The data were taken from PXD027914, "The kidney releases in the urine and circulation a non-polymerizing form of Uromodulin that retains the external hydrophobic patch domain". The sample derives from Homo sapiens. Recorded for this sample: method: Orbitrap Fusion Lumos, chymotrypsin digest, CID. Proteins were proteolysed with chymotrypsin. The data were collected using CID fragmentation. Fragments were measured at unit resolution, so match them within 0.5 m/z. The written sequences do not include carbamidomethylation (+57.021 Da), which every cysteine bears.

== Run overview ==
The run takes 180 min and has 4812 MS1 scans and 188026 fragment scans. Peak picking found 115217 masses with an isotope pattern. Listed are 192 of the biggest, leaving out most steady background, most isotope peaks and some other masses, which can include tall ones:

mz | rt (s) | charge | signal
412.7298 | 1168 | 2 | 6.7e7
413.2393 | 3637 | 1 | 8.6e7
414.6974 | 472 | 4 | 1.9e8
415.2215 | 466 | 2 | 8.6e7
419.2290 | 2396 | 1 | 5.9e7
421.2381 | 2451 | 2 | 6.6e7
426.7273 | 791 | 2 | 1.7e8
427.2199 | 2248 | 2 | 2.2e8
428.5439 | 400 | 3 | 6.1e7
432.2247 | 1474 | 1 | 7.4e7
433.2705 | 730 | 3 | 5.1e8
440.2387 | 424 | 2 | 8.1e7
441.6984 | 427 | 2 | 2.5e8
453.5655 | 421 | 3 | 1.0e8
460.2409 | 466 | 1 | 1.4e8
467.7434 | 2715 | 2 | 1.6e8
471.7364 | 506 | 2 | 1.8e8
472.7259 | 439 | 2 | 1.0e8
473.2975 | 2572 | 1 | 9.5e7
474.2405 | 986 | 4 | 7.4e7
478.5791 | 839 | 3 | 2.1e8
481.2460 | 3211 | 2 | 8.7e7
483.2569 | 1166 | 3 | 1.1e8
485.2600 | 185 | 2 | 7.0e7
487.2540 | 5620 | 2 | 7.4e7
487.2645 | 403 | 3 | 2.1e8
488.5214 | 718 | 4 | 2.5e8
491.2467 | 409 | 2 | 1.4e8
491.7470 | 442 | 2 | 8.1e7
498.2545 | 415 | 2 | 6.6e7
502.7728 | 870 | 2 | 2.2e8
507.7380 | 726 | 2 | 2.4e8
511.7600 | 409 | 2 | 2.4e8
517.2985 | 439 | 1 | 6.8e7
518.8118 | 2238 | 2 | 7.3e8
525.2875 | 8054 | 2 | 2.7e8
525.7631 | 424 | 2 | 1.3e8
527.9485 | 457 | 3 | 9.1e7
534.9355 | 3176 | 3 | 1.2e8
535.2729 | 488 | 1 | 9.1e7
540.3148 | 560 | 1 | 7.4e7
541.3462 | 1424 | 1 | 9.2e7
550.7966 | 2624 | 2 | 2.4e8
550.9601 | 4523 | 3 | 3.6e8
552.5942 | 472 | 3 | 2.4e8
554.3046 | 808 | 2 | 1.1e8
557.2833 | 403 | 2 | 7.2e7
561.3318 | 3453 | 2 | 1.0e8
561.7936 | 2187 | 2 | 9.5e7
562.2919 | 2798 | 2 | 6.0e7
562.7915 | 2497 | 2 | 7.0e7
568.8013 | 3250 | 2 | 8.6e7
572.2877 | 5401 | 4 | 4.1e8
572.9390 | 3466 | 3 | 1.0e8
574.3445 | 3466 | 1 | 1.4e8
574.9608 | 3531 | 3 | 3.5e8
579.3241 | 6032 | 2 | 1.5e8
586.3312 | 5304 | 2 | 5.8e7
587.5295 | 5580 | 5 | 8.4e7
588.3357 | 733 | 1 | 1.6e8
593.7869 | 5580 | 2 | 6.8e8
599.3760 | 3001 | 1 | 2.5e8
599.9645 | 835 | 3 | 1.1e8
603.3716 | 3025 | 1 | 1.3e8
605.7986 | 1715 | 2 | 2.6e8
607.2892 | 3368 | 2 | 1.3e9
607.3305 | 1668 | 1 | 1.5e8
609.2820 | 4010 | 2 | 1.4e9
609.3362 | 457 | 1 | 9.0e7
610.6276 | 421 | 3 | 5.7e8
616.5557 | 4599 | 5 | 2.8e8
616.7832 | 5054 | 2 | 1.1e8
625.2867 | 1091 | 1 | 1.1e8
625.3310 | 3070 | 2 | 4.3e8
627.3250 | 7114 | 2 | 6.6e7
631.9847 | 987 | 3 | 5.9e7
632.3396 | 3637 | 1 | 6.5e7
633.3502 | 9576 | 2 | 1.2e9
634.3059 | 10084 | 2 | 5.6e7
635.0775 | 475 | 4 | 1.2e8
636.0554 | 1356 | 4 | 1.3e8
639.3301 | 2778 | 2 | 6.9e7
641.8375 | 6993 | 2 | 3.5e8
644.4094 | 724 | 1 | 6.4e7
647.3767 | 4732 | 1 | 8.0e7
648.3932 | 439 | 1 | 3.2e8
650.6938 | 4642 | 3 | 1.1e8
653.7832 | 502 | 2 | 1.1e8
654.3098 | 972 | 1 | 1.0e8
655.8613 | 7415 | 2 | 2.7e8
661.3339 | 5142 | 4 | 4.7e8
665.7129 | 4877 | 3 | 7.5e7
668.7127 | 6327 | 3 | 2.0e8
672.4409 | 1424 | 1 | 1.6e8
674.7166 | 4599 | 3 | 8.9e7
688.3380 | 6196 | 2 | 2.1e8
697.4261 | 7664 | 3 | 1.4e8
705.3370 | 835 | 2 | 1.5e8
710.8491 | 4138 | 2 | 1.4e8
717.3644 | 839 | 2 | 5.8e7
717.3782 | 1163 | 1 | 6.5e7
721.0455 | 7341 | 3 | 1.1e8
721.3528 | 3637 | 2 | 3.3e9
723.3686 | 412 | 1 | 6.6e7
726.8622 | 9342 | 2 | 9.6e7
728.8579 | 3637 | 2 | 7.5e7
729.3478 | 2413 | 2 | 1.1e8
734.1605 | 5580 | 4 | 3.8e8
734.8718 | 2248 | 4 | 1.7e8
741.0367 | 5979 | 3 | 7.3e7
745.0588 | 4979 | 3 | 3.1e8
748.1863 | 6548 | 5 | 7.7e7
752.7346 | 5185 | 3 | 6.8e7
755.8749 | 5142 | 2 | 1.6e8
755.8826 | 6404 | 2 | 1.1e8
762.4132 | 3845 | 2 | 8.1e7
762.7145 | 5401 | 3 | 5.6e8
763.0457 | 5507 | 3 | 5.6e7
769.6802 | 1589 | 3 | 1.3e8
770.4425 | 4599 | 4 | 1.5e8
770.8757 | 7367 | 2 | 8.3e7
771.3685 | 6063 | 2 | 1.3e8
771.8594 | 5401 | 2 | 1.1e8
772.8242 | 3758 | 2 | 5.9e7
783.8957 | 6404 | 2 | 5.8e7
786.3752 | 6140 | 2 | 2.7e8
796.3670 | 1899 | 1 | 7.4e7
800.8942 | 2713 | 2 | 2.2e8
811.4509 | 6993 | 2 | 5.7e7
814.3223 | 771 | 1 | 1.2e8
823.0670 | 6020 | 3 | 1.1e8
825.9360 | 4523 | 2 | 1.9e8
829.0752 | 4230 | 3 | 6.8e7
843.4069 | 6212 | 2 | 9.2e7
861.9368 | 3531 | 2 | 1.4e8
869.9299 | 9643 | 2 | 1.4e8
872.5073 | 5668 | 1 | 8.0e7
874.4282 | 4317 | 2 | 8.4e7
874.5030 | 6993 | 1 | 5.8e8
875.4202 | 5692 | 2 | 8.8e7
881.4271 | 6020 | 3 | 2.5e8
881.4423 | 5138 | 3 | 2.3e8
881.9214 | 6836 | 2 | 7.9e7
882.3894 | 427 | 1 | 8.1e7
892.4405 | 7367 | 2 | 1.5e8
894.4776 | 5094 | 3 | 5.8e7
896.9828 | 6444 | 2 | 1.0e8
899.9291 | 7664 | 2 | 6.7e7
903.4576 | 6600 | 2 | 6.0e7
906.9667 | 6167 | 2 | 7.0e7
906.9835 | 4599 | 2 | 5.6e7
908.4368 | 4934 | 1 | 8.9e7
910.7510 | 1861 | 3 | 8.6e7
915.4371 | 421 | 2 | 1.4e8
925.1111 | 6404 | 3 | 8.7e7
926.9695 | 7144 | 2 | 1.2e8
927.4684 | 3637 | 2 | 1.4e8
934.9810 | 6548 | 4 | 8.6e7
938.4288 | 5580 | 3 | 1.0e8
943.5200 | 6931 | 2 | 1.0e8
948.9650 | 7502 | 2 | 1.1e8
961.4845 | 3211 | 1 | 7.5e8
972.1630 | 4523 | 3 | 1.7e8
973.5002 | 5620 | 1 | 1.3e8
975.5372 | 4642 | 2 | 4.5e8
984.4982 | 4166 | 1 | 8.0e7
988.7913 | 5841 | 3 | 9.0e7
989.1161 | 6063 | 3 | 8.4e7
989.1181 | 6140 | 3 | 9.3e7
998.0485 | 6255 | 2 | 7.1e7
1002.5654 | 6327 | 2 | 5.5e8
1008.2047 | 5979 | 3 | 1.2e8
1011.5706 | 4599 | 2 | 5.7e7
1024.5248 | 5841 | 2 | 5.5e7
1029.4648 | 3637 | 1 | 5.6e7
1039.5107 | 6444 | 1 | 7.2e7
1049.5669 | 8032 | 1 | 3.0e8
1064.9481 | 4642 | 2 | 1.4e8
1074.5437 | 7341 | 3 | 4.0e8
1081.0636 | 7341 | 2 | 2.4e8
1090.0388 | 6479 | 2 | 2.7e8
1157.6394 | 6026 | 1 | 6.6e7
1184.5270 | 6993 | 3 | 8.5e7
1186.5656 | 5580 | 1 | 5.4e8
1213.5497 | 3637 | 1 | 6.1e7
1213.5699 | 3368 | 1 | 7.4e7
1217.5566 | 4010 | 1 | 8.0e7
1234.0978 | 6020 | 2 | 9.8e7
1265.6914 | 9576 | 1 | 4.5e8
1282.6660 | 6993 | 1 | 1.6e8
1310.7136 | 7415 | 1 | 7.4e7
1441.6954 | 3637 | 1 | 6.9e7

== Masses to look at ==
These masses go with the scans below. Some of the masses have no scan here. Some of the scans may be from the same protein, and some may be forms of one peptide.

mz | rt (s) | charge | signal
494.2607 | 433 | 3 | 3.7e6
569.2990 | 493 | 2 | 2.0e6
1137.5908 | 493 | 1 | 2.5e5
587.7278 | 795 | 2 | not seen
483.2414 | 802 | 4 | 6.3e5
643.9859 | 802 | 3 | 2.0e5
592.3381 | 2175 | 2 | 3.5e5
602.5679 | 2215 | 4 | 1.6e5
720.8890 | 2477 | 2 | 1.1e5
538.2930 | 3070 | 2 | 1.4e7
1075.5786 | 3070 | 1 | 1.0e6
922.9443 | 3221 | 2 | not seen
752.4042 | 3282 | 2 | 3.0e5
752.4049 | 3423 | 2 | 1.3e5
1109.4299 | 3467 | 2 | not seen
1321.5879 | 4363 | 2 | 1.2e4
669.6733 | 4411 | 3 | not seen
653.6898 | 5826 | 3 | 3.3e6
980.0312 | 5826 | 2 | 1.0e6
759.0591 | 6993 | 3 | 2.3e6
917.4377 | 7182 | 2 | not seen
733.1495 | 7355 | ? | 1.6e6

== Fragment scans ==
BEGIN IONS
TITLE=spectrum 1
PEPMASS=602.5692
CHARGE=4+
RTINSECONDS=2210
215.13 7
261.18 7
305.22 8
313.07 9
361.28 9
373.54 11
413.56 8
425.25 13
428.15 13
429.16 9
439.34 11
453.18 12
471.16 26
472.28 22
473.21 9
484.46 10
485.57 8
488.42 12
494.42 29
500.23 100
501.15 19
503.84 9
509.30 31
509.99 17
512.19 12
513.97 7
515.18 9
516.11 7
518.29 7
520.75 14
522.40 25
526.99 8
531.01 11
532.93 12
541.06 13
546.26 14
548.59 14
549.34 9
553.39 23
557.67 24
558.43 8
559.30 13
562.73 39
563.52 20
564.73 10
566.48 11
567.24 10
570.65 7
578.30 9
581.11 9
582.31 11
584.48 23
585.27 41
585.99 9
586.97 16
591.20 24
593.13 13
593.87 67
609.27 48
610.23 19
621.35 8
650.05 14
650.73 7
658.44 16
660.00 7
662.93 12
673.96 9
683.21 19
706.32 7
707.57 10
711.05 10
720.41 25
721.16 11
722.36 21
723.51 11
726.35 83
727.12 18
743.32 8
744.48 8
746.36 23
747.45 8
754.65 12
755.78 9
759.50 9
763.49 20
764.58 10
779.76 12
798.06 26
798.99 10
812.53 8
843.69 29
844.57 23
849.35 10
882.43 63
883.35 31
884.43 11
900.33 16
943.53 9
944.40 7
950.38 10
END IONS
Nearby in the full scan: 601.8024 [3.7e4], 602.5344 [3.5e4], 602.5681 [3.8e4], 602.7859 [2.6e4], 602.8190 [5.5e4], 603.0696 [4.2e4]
Match: KQKVSVNERVM[Oxidation]PICLPSKDY 0.99
Source protein: Haptoglobin (HP, P00738)
Peaks accounted for:
y3: 425.25
b4: 484.46
b13³⁺: 509.30
y4: 512.19
b5-H2O: 553.39
b14³⁺: 562.73
b10²⁺: 585.27
y5: 609.27
y5+i: 610.23
b11²⁺: 658.44
y6: 722.36
y6+i: 723.51
b13²⁺: 763.49
y13²⁺: 812.53
b14²⁺: 843.69
y7: 882.43
y7+i: 883.35

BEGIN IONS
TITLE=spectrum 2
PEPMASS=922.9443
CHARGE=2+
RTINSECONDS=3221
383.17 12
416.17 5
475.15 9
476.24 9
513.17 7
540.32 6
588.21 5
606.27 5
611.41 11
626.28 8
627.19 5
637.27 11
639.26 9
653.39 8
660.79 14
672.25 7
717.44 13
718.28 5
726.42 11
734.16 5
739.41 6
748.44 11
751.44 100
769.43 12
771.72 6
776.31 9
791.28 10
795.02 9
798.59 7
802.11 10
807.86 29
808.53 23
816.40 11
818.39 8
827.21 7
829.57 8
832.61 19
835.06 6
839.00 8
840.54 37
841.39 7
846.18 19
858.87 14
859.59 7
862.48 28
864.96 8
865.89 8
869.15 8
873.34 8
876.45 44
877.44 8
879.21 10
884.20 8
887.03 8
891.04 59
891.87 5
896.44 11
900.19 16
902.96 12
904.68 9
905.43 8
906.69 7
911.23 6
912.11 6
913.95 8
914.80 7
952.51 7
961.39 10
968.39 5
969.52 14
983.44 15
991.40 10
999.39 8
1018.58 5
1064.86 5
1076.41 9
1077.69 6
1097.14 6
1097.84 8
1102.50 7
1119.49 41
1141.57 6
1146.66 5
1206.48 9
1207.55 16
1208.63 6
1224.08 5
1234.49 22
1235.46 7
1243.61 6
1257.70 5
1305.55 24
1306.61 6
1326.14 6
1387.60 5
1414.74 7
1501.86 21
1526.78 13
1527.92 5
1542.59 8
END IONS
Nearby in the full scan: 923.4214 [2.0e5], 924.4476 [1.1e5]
Match: VMLPVADQDQCIRHY 0.99
Source protein: Haptoglobin (HP, P00738)
Peaks accounted for:
y3: 475.15
b5: 540.32
y4: 588.21
b6: 611.41
y10²⁺: 653.39
b7: 726.42
y5: 748.44
y12²⁺: 751.44
y13²⁺: 807.86
b14²⁺: 832.61
y6: 876.45
y6+i: 877.44
precursor-H2O²⁺: 913.95
b9-NH3: 952.51
b9: 969.52
y7: 991.40
y8-NH3: 1102.50
y8: 1119.49
y9: 1234.49
y9+i: 1235.46
b11: 1257.70
y10: 1305.55
y10+i: 1306.61
y11-NH3: 1387.60
y12: 1501.86
b13: 1526.78
b13+i: 1527.92

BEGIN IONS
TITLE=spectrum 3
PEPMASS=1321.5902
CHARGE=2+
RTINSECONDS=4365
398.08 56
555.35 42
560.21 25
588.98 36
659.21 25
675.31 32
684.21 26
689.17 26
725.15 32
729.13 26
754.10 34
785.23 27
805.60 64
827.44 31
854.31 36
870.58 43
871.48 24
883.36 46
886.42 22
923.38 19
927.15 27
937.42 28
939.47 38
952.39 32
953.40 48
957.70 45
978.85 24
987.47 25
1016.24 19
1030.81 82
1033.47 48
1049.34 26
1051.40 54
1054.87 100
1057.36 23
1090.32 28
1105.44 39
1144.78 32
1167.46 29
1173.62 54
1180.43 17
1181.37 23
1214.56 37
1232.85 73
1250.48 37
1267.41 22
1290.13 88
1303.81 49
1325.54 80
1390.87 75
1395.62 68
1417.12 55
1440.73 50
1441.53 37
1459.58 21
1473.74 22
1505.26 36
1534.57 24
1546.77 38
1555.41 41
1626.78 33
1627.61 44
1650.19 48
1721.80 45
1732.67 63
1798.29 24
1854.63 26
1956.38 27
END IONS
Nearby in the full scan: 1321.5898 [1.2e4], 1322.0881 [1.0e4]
Match: VDSGNDVTDIADDGCPKPPEIAHGY 0.99
Source protein: Haptoglobin (HP, P00738)
Peaks accounted for:
y5: 560.21
a7: 659.21
y6: 689.17
y16²⁺: 870.58
y8: 883.36
b9-NH3: 886.42
y18²⁺: 978.85
b10: 1016.24
y23²⁺: 1214.56
y12: 1325.54
y13: 1440.73
b15: 1534.57
y14: 1555.41
y15: 1626.78
y17: 1854.63

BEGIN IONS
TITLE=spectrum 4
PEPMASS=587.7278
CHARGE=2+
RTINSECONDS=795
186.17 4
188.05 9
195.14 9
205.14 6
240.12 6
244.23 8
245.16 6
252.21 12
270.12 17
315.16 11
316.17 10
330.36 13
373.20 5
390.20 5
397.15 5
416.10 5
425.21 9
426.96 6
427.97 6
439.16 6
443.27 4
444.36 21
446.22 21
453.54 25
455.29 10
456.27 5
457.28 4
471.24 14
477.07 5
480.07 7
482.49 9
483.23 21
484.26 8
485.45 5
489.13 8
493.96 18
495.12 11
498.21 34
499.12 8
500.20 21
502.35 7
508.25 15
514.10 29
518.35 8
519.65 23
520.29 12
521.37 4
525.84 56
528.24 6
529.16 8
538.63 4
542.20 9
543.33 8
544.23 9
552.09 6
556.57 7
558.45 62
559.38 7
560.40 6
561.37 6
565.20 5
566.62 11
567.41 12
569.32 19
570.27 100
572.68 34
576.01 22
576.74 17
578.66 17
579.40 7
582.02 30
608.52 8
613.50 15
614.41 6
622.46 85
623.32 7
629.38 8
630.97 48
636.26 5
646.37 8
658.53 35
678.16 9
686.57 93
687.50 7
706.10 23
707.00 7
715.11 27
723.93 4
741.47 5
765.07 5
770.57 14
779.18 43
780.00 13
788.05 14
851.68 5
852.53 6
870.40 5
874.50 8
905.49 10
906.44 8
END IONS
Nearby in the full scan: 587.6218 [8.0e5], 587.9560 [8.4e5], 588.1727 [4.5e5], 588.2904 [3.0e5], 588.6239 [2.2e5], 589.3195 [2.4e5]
Match: unassigned

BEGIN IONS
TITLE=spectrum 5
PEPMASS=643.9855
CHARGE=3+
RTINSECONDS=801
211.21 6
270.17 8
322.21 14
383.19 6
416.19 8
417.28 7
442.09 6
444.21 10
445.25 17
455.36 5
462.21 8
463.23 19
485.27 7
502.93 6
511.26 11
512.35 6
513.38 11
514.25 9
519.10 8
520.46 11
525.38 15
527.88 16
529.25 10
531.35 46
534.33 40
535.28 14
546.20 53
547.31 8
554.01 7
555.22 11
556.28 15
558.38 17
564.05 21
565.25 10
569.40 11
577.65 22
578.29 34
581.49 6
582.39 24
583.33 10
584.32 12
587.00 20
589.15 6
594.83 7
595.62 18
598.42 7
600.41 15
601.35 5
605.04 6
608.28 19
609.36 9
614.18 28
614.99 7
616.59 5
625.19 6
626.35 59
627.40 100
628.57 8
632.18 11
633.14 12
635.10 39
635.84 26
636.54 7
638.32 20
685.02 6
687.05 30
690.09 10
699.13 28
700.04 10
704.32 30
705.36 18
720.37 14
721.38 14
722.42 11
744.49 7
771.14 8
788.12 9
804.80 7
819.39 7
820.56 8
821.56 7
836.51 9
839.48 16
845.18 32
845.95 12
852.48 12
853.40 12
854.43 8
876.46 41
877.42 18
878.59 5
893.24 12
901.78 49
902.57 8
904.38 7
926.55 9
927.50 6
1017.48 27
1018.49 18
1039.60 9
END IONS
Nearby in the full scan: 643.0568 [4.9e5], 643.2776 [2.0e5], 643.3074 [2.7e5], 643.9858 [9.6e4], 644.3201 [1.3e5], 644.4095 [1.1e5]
Match: KLNSDGSHSKGDGIPDRF 0.99
Source protein: Immunoglobulin lambda variable 4-69 (IGLV4-69, A0A075B6H9)
Peaks accounted for:
y2: 322.21
y9²⁺: 502.93
b10²⁺: 527.88
y4: 534.33
y4+i: 535.28
y10²⁺: 546.20
b11²⁺: 556.28
b5: 558.38
precursor-H2O³⁺: 638.32
y13²⁺: 687.05
b14²⁺: 699.13
y6: 704.32
y6+i: 705.36
y14²⁺: 744.49
y15²⁺: 788.12
y7: 819.39
b8: 839.48
y16²⁺: 845.18
y8: 876.46
y8+i: 877.42
y17²⁺: 901.78
b9: 926.55
b9+i: 927.50

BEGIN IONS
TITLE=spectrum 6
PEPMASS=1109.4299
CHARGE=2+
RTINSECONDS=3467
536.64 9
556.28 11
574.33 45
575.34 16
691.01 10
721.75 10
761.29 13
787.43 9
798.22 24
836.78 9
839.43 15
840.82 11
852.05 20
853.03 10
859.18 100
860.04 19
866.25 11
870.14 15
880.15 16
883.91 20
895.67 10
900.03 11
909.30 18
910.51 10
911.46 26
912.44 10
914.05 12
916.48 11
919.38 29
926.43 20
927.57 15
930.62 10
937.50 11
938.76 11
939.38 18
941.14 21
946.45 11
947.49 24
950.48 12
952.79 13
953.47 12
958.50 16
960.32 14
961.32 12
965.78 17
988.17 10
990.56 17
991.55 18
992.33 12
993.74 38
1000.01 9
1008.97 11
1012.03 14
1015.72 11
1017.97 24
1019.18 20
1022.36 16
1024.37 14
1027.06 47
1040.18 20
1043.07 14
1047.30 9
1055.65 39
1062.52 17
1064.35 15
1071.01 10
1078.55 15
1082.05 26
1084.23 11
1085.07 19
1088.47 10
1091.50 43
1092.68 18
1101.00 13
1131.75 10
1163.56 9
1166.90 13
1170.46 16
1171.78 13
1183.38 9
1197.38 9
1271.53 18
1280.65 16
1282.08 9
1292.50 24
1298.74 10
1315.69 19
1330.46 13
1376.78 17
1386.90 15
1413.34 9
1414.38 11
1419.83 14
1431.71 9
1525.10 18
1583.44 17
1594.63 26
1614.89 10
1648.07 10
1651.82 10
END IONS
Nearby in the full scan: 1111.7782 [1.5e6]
Match: CAGMSKYQEDTCYGDAGSAF 0.99
Source protein: Haptoglobin (HP, P00738)
Peaks accounted for:
y8: 787.43
b7: 798.22
y16²⁺: 900.03
b8-NH3: 909.30
b8: 926.43
b8+i: 927.57
y9: 947.49
y18²⁺: 993.74
b19²⁺: 1027.06
b9: 1055.65
y11: 1163.56
b10: 1170.46
b11: 1271.53
y12: 1292.50
b12: 1431.71
y14: 1583.44
b13: 1594.63

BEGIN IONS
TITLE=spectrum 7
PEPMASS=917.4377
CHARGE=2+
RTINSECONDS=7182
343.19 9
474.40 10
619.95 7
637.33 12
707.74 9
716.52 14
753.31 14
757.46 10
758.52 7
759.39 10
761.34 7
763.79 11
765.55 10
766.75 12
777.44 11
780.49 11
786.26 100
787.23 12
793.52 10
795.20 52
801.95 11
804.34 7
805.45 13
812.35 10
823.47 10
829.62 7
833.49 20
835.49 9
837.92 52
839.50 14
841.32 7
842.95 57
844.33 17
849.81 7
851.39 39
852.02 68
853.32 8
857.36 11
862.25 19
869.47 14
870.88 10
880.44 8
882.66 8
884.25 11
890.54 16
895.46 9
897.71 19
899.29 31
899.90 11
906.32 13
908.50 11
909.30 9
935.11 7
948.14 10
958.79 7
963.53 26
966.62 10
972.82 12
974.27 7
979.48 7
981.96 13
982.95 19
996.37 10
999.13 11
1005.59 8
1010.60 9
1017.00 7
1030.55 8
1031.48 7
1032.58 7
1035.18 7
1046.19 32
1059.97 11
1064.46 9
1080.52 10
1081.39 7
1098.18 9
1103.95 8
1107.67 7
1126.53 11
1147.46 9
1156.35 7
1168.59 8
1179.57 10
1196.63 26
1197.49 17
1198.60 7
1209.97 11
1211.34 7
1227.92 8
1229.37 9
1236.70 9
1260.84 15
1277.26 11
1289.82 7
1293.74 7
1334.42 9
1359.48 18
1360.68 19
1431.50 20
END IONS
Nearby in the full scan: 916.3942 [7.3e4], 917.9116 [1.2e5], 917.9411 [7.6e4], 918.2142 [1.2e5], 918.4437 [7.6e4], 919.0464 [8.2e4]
Match: AVHDLEEDTWYATGIL via the M+1 peak 0.99
Source protein: Haptoglobin (HP, P00738)
Peaks accounted for:
y5: 474.40
y6: 637.33
b14²⁺: 795.20
y7-H2O: 805.45
y7: 823.47
b15²⁺: 851.39
b9: 1010.60
y10: 1168.59
b10: 1196.63
b10+i: 1197.49
b11: 1359.48
b11+i: 1360.68

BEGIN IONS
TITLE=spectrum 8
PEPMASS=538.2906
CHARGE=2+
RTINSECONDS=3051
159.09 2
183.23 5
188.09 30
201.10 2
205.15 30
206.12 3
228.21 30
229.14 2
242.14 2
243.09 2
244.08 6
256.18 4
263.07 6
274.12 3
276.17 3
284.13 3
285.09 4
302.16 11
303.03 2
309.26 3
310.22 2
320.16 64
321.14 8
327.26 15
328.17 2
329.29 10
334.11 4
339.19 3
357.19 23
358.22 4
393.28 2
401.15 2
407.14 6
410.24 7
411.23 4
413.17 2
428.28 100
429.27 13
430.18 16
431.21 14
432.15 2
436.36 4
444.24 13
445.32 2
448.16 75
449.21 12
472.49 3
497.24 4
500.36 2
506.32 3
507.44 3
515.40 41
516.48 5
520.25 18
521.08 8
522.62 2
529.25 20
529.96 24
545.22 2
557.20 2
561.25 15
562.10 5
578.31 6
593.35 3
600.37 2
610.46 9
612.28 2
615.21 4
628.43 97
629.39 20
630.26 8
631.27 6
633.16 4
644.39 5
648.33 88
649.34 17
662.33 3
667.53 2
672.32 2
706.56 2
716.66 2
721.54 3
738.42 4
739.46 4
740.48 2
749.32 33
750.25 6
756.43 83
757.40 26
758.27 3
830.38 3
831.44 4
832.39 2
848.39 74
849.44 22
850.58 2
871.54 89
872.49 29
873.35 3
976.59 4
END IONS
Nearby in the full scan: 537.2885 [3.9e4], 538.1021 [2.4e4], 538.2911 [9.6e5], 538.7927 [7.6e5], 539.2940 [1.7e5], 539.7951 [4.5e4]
Match: VKVTSIQDW 0.90
Source protein: Haptoglobin (HP, P00738)
Peaks accounted for:
immonium W: 159.09
y1: 205.15
b2: 228.21
y2-H2O: 302.16
b3-H2O: 309.26
y2: 320.16
b3: 327.26
b4-H2O: 410.24
b4: 428.28
b4+i: 429.27
y3-H2O: 430.18
y3: 448.16
y3+i: 449.21
b5-H2O: 497.24
b5: 515.40
b5+i: 516.48
precursor-H2O²⁺: 529.25
y4: 561.25
y4+i: 562.10
b6-H2O: 610.46
b6: 628.43
b6+i: 629.39
y5: 648.33
y5+i: 649.34
b7-H2O: 738.42
y6: 749.32
y6+i: 750.25
b7: 756.43
b7+i: 757.40
y7-H2O: 830.38
y7-NH3: 831.44
y7-NH3+i: 832.39
y7: 848.39
y7+i: 849.44
b8: 871.54
b8+i: 872.49
y8: 976.59

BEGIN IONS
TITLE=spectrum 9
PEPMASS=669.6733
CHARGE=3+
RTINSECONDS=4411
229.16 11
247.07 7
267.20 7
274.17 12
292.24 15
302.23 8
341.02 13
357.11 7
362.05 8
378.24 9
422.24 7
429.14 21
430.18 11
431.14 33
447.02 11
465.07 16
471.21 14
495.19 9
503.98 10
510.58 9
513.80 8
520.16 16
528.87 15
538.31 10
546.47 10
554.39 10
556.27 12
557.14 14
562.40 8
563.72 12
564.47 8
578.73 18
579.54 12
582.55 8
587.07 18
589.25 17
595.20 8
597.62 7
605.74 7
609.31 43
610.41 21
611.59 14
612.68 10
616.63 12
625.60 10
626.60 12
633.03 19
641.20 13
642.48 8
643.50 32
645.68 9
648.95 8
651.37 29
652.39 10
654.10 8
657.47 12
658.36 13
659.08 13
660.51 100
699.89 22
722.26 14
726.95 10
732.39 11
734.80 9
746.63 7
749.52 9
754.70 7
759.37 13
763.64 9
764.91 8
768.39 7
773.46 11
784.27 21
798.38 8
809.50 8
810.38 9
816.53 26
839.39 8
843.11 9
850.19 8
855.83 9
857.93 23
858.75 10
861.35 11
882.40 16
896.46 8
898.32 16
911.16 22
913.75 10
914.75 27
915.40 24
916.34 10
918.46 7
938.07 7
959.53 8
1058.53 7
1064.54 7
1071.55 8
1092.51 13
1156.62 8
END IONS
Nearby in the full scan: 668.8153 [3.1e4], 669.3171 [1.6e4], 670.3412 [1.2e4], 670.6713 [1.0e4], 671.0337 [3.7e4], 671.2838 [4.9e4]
Compared with scan 1, this peptide measures about 400.25 Da lighter. The peaks in common include that scan's y5, y6 and y7. Moved by the same mass, divided by the ion's charge: scan 1's b14²⁺ to 643.50 (b11²⁺ here).
Match: VSVNERVMPICLPSKDY 0.99
Source protein: Haptoglobin (HP, P00738)
Peaks accounted for:
y4-NH3: 495.19
y5: 609.31
y5+i: 610.41
b11²⁺: 643.50
b12²⁺: 699.89
y6: 722.26
b7: 784.27
b15²⁺: 855.83
y14²⁺: 861.35
y7: 882.40
y15²⁺: 911.16
b16²⁺: 913.75
b8: 915.40
b8+i: 916.34
y9: 1092.51

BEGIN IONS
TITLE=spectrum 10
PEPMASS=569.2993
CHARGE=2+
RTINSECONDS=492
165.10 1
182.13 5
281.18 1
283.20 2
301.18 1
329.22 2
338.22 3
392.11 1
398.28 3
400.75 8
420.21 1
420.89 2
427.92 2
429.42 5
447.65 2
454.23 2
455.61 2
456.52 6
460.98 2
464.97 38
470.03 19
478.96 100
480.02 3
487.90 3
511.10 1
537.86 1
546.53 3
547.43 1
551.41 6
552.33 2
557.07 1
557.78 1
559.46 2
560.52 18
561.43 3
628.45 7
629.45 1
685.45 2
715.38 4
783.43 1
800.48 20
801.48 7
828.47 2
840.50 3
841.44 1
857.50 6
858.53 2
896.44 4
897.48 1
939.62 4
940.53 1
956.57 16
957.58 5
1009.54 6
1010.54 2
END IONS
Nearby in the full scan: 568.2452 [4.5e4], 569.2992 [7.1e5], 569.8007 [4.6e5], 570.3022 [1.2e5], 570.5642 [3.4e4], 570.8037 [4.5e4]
Match: KLRTEGDGVY 0.99
Source protein: Haptoglobin (HP, P00738)
Peaks accounted for:
y1: 182.13
y2: 281.18
y3: 338.22
b3: 398.28
b7²⁺: 400.75
b9-H2O²⁺: 470.03
b9²⁺: 478.96
precursor-H2O²⁺: 560.52
b5: 628.45
b5+i: 629.45
b6: 685.45
b7: 800.48
b7+i: 801.48
b8-NH3: 840.50
b8-NH3+i: 841.44
b8: 857.50
b8+i: 858.53
y8: 896.44
y8+i: 897.48
b9-NH3: 939.62
b9-NH3+i: 940.53
b9: 956.57
b9+i: 957.58
y9: 1009.54
y9+i: 1010.54

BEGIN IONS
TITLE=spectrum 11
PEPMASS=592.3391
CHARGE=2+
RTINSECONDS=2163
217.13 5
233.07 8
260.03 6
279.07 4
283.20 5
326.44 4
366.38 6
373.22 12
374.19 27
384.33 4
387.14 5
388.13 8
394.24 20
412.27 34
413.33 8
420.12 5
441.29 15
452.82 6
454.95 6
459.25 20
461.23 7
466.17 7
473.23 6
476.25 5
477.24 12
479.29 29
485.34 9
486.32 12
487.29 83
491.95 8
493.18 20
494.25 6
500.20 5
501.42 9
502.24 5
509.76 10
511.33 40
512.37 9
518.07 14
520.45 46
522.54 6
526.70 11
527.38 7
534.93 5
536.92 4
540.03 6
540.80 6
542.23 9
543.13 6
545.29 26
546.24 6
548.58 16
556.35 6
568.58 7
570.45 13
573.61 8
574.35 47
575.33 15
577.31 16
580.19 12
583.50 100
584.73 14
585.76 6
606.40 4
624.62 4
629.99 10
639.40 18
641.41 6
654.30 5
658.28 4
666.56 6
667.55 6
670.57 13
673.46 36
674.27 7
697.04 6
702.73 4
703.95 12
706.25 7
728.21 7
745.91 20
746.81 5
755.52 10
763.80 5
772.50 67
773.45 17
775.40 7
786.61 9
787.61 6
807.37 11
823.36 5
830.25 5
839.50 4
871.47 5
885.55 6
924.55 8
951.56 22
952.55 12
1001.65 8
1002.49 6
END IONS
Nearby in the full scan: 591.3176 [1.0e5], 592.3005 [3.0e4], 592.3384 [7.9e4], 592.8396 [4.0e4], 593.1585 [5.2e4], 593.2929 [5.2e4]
Match: SGPGLVKPSQTL 0.99
Source protein: Immunoglobulin heavy variable 4-30-4 (IGHV4-30-4, P0DP06) (or a close relative)
Peaks accounted for:
y2: 233.07
a5: 384.33
b5-H2O: 394.24
b5: 412.27
b5+i: 413.33
b6: 511.33
b6+i: 512.37
y10²⁺: 520.45
y5: 545.29
y5+i: 546.24
precursor-H2O²⁺: 583.50
b7: 639.40
y6: 673.46
y6+i: 674.27
y7: 772.50
y7+i: 773.45
y8: 885.55
y9-H2O: 924.55
b10: 951.56
b10+i: 952.55

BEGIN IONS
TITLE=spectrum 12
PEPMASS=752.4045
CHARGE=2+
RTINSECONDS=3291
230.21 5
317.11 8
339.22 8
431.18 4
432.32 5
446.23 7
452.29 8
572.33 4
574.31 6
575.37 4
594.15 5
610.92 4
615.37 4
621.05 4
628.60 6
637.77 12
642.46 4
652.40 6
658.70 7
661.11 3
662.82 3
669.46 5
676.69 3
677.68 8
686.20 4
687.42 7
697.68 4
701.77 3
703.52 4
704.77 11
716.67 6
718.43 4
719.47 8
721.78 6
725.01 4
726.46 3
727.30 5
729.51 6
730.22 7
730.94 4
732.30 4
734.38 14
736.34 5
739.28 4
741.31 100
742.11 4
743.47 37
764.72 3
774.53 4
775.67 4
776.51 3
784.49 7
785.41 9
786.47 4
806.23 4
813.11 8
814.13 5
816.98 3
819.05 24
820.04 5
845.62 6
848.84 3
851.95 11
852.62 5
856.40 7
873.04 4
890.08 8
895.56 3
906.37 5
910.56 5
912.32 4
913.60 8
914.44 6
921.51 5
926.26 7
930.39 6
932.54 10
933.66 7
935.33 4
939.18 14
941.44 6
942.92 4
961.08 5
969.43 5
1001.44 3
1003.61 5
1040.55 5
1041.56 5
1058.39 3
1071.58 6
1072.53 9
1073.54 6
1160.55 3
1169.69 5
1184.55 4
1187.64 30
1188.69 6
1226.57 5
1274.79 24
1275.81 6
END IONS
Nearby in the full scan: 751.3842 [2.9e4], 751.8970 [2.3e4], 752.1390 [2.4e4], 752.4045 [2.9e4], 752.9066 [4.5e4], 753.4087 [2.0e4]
Match: TQSPSASASLGASVKL 0.99
Source protein: Immunoglobulin lambda variable 4-69 (IGLV4-69, A0A075B6H9)
Peaks accounted for:
b2: 230.21
b3: 317.11
y4: 446.23
b6: 572.33
y6: 574.31
y14²⁺: 637.77
y7-H2O: 669.46
y7: 687.42
b8: 730.22
precursor-H2O²⁺: 743.47
y8: 774.53
b10: 930.39
y10: 932.54
y10+i: 933.66
b11-H2O: 969.43
y11: 1003.61
b12-H2O: 1040.55
y12-H2O: 1072.53
y13-H2O: 1169.69
y13: 1187.64
y13+i: 1188.69
b14-H2O: 1226.57
y14: 1274.79
y14+i: 1275.81

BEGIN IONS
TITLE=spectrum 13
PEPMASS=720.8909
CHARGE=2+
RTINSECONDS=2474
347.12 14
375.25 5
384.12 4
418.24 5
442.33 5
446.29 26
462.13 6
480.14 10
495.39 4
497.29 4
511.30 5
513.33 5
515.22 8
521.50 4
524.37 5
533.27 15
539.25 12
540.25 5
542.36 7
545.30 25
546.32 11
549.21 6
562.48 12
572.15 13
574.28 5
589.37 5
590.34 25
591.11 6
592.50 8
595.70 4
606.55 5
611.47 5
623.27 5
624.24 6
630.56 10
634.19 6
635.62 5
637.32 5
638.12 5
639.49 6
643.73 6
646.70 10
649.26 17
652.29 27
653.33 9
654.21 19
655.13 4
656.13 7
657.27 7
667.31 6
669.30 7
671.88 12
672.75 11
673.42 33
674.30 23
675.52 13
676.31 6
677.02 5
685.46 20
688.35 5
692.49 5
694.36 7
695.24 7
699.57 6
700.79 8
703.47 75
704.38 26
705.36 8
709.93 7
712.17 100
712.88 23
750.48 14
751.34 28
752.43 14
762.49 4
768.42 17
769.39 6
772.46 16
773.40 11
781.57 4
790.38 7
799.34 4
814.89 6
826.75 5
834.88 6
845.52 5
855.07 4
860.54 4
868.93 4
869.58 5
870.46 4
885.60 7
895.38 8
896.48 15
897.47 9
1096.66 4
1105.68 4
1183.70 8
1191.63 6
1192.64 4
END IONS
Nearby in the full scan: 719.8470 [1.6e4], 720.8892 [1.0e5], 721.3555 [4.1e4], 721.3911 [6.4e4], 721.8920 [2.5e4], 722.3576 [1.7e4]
Against scan 11, this peptide measures about 257.10 Da heavier. The peaks in common include that scan's y5, y6, y7 and y8. Moved by the same mass: that scan's b5 to 669.30 (b7 here), b6 to 768.42 (b8 here), b7 to 896.48 (b9 here).
Match: QESGPGLVKPSQTL 0.99
Source protein: Immunoglobulin heavy variable 4-30-4 (IGHV4-30-4, P0DP06) (or a close relative)
Peaks accounted for:
b4-H2O: 384.12
b6-NH3: 539.25
b6-NH3+i: 540.25
y5: 545.30
y5+i: 546.32
b7-NH3: 652.29
b7-NH3+i: 653.33
b7: 669.30
y6: 673.42
precursor-H2O²⁺: 712.17
b8-H2O: 750.48
b8-NH3: 751.34
b8-NH3+i: 752.43
b8: 768.42
b8+i: 769.39
y7: 772.46
y8: 885.60
b9: 896.48
b9+i: 897.47
y11: 1096.66
y12: 1183.70
b12-NH3: 1191.63
b12-NH3+i: 1192.64

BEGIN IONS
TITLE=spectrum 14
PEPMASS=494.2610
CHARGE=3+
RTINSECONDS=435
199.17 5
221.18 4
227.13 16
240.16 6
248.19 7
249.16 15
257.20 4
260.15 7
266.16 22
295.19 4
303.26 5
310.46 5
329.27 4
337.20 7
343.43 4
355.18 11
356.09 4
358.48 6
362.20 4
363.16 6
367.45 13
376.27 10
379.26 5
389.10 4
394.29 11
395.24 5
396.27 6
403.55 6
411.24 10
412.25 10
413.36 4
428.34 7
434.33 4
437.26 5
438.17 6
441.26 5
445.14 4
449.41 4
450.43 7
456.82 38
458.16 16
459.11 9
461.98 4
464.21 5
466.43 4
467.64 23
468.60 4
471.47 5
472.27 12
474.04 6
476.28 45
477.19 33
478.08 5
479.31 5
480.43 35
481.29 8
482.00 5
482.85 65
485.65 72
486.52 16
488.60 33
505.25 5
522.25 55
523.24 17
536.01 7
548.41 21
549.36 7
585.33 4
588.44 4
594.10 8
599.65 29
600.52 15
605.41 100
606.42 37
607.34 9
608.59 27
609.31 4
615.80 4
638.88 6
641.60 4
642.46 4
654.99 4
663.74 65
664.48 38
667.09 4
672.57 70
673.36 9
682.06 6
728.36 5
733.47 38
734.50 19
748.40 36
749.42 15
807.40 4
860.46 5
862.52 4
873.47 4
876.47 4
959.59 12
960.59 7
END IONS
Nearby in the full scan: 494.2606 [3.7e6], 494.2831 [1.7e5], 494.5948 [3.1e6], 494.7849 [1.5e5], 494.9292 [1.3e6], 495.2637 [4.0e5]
Match: HQQQPEKGPRYL 0.99
Source protein: Immunoglobulin lambda variable 4-69 (IGLV4-69, A0A075B6H9)
Peaks accounted for:
b2-H2O: 248.19
b2-NH3: 249.16
b2: 266.16
y2: 295.19
y6²⁺: 367.45
b3-H2O: 376.27
b3: 394.29
y3-NH3: 434.33
b8²⁺: 467.64
y8²⁺: 480.43
precursor-H2O³⁺: 488.60
b4-NH3: 505.25
b4: 522.25
b4+i: 523.24
y4: 548.41
y4+i: 549.36
b10²⁺: 594.10
y5: 605.41
y5+i: 606.42
y10²⁺: 608.59
y11²⁺: 672.57
y6: 733.47
y6+i: 734.50
b6: 748.40
b6+i: 749.42
y7: 862.52
b7: 876.47
y8: 959.59
y8+i: 960.59

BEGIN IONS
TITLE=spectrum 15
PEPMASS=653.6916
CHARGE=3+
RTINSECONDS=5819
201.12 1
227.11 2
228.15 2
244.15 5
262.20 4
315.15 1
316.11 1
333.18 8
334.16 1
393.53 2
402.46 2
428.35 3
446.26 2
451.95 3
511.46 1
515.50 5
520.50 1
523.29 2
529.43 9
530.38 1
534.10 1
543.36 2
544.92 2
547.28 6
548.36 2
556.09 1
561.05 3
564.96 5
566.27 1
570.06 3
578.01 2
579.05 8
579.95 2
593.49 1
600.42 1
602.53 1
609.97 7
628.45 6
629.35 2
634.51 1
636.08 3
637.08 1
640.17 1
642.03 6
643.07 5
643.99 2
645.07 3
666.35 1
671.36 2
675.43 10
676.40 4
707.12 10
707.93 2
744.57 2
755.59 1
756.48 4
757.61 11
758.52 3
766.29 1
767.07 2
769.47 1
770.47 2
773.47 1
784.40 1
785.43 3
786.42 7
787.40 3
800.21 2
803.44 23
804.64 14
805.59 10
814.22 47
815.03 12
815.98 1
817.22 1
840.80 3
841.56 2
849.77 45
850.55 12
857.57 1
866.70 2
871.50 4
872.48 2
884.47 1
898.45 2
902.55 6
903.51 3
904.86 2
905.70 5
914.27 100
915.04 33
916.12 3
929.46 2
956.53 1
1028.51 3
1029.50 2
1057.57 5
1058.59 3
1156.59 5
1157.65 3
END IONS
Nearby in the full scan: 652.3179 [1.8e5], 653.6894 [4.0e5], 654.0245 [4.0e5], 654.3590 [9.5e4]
Against scan 8, this peptide measures about 883.49 Da heavier. Recurring here: scan 8's b4, b5, b6, b7 and b8.
Match: VKVTSIQDWVQKTIAEN 0.99
Source protein: Haptoglobin (HP, P00738)
Peaks accounted for:
y2-H2O: 244.15
y2: 262.20
y3: 333.18
b4: 428.35
y4: 446.26
y8²⁺: 451.95
b5: 515.50
b9²⁺: 529.43
y5: 547.28
y5+i: 548.36
b10²⁺: 579.05
b6: 628.45
b6+i: 629.35
y6: 675.43
y6+i: 676.40
b12²⁺: 707.12
b7: 756.48
b13²⁺ or y13-H2O²⁺: 757.61
y7-H2O: 785.43
y7-NH3: 786.42
y7-NH3+i: 787.40
y7: 803.44
y7+i: 804.64
b14²⁺: 814.22
b15²⁺: 849.77
b8: 871.50
b8+i: 872.48
y8: 902.55
y8+i: 903.51
b16²⁺: 914.27
b9: 1057.57
b9+i: 1058.59
b10: 1156.59
b10+i: 1157.65

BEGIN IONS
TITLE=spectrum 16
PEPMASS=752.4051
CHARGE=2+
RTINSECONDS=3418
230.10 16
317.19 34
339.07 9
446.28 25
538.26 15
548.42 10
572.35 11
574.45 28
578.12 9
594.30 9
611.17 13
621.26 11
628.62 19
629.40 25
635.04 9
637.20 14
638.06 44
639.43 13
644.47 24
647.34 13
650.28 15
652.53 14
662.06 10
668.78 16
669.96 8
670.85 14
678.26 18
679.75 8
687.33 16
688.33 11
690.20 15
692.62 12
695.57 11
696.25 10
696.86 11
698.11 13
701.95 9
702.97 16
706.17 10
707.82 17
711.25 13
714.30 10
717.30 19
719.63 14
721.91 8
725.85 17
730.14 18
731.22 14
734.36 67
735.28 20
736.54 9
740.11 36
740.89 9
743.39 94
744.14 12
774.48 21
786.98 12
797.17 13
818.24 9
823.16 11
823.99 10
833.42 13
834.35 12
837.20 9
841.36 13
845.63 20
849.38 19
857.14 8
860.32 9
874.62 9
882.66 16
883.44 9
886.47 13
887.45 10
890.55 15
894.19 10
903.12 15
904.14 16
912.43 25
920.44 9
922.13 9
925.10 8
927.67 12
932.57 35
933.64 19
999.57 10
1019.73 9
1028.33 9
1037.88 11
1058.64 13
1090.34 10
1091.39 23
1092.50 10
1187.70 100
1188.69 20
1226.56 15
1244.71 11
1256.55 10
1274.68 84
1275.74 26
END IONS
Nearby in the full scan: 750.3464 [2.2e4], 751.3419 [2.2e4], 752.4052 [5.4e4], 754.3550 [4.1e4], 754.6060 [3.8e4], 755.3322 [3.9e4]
Same precursor as scan 12, but 2 min later. Recurring here: that scan's b6, y4, y6, y8, y10, y13, y14 and y14²⁺.
Match: TQSPSASASLGASVKL 0.99
Source protein: Immunoglobulin lambda variable 4-69 (IGLV4-69, A0A075B6H9)
Peaks accounted for:
b2: 230.10
b3: 317.19
y4: 446.28
b6: 572.35
y6: 574.45
y14²⁺: 638.06
y15²⁺: 701.95
precursor-H2O²⁺: 743.39
y8: 774.48
y9: 845.63
b10-H2O: 912.43
y10: 932.57
y10+i: 933.64
b12: 1058.64
y13: 1187.70
y13+i: 1188.69
b14: 1244.71
y14: 1274.68
y14+i: 1275.74

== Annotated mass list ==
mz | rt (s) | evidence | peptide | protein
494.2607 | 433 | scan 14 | HQQQPEKGPRYL | IGLV4-69
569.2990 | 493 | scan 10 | KLRTEGDGVY | HP
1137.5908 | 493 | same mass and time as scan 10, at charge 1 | KLRTEGDGVY | HP
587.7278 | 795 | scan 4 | unassigned | -
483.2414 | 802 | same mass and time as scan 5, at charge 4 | KLNSDGSHSKGDGIPDRF | IGLV4-69
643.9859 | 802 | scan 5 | KLNSDGSHSKGDGIPDRF | IGLV4-69
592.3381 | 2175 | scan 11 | SGPGLVKPSQTL | IGHV4-30-4 (or a close relative)
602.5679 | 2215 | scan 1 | KQKVSVNERVM[Oxidation]PICLPSKDY | HP
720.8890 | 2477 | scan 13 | QESGPGLVKPSQTL | IGHV4-30-4 (or a close relative)
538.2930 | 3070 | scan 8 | VKVTSIQDW | HP
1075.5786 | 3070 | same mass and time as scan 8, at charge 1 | VKVTSIQDW | HP
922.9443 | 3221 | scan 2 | VMLPVADQDQCIRHY | HP
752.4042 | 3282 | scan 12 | TQSPSASASLGASVKL | IGLV4-69
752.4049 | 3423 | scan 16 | TQSPSASASLGASVKL | IGLV4-69
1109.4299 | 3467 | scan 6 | CAGMSKYQEDTCYGDAGSAF | HP
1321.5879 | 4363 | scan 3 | VDSGNDVTDIADDGCPKPPEIAHGY | HP
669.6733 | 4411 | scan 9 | VSVNERVMPICLPSKDY | HP
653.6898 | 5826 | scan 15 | VKVTSIQDWVQKTIAEN | HP
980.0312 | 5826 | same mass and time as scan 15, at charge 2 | VKVTSIQDWVQKTIAEN | HP
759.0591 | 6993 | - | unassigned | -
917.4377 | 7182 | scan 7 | AVHDLEEDTWYATGIL via the M+1 peak | HP
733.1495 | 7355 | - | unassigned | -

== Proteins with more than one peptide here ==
- Scans 1, 2, 3, 6, 7, 8, 9, 10 and 15: 9 peptides of Haptoglobin (HP, P00738). These scans cover residues 19-43, 57-66, 253-272, 299-313, 340-375 and 390-406 of its 406 residues.
- Scans 5, 12, 14 and 16: 3 peptides of Immunoglobulin lambda variable 4-69 (IGLV4-69, A0A075B6H9). These scans cover residues 25-40, 56-67 and 69-86 of its 119 residues.
- Scans 11 and 13: 2 peptides of Immunoglobulin heavy variable 4-30-4 (IGHV4-30-4, P0DP06). These scans cover residues 24-37 of its 118 residues. Each could also come from a close relative.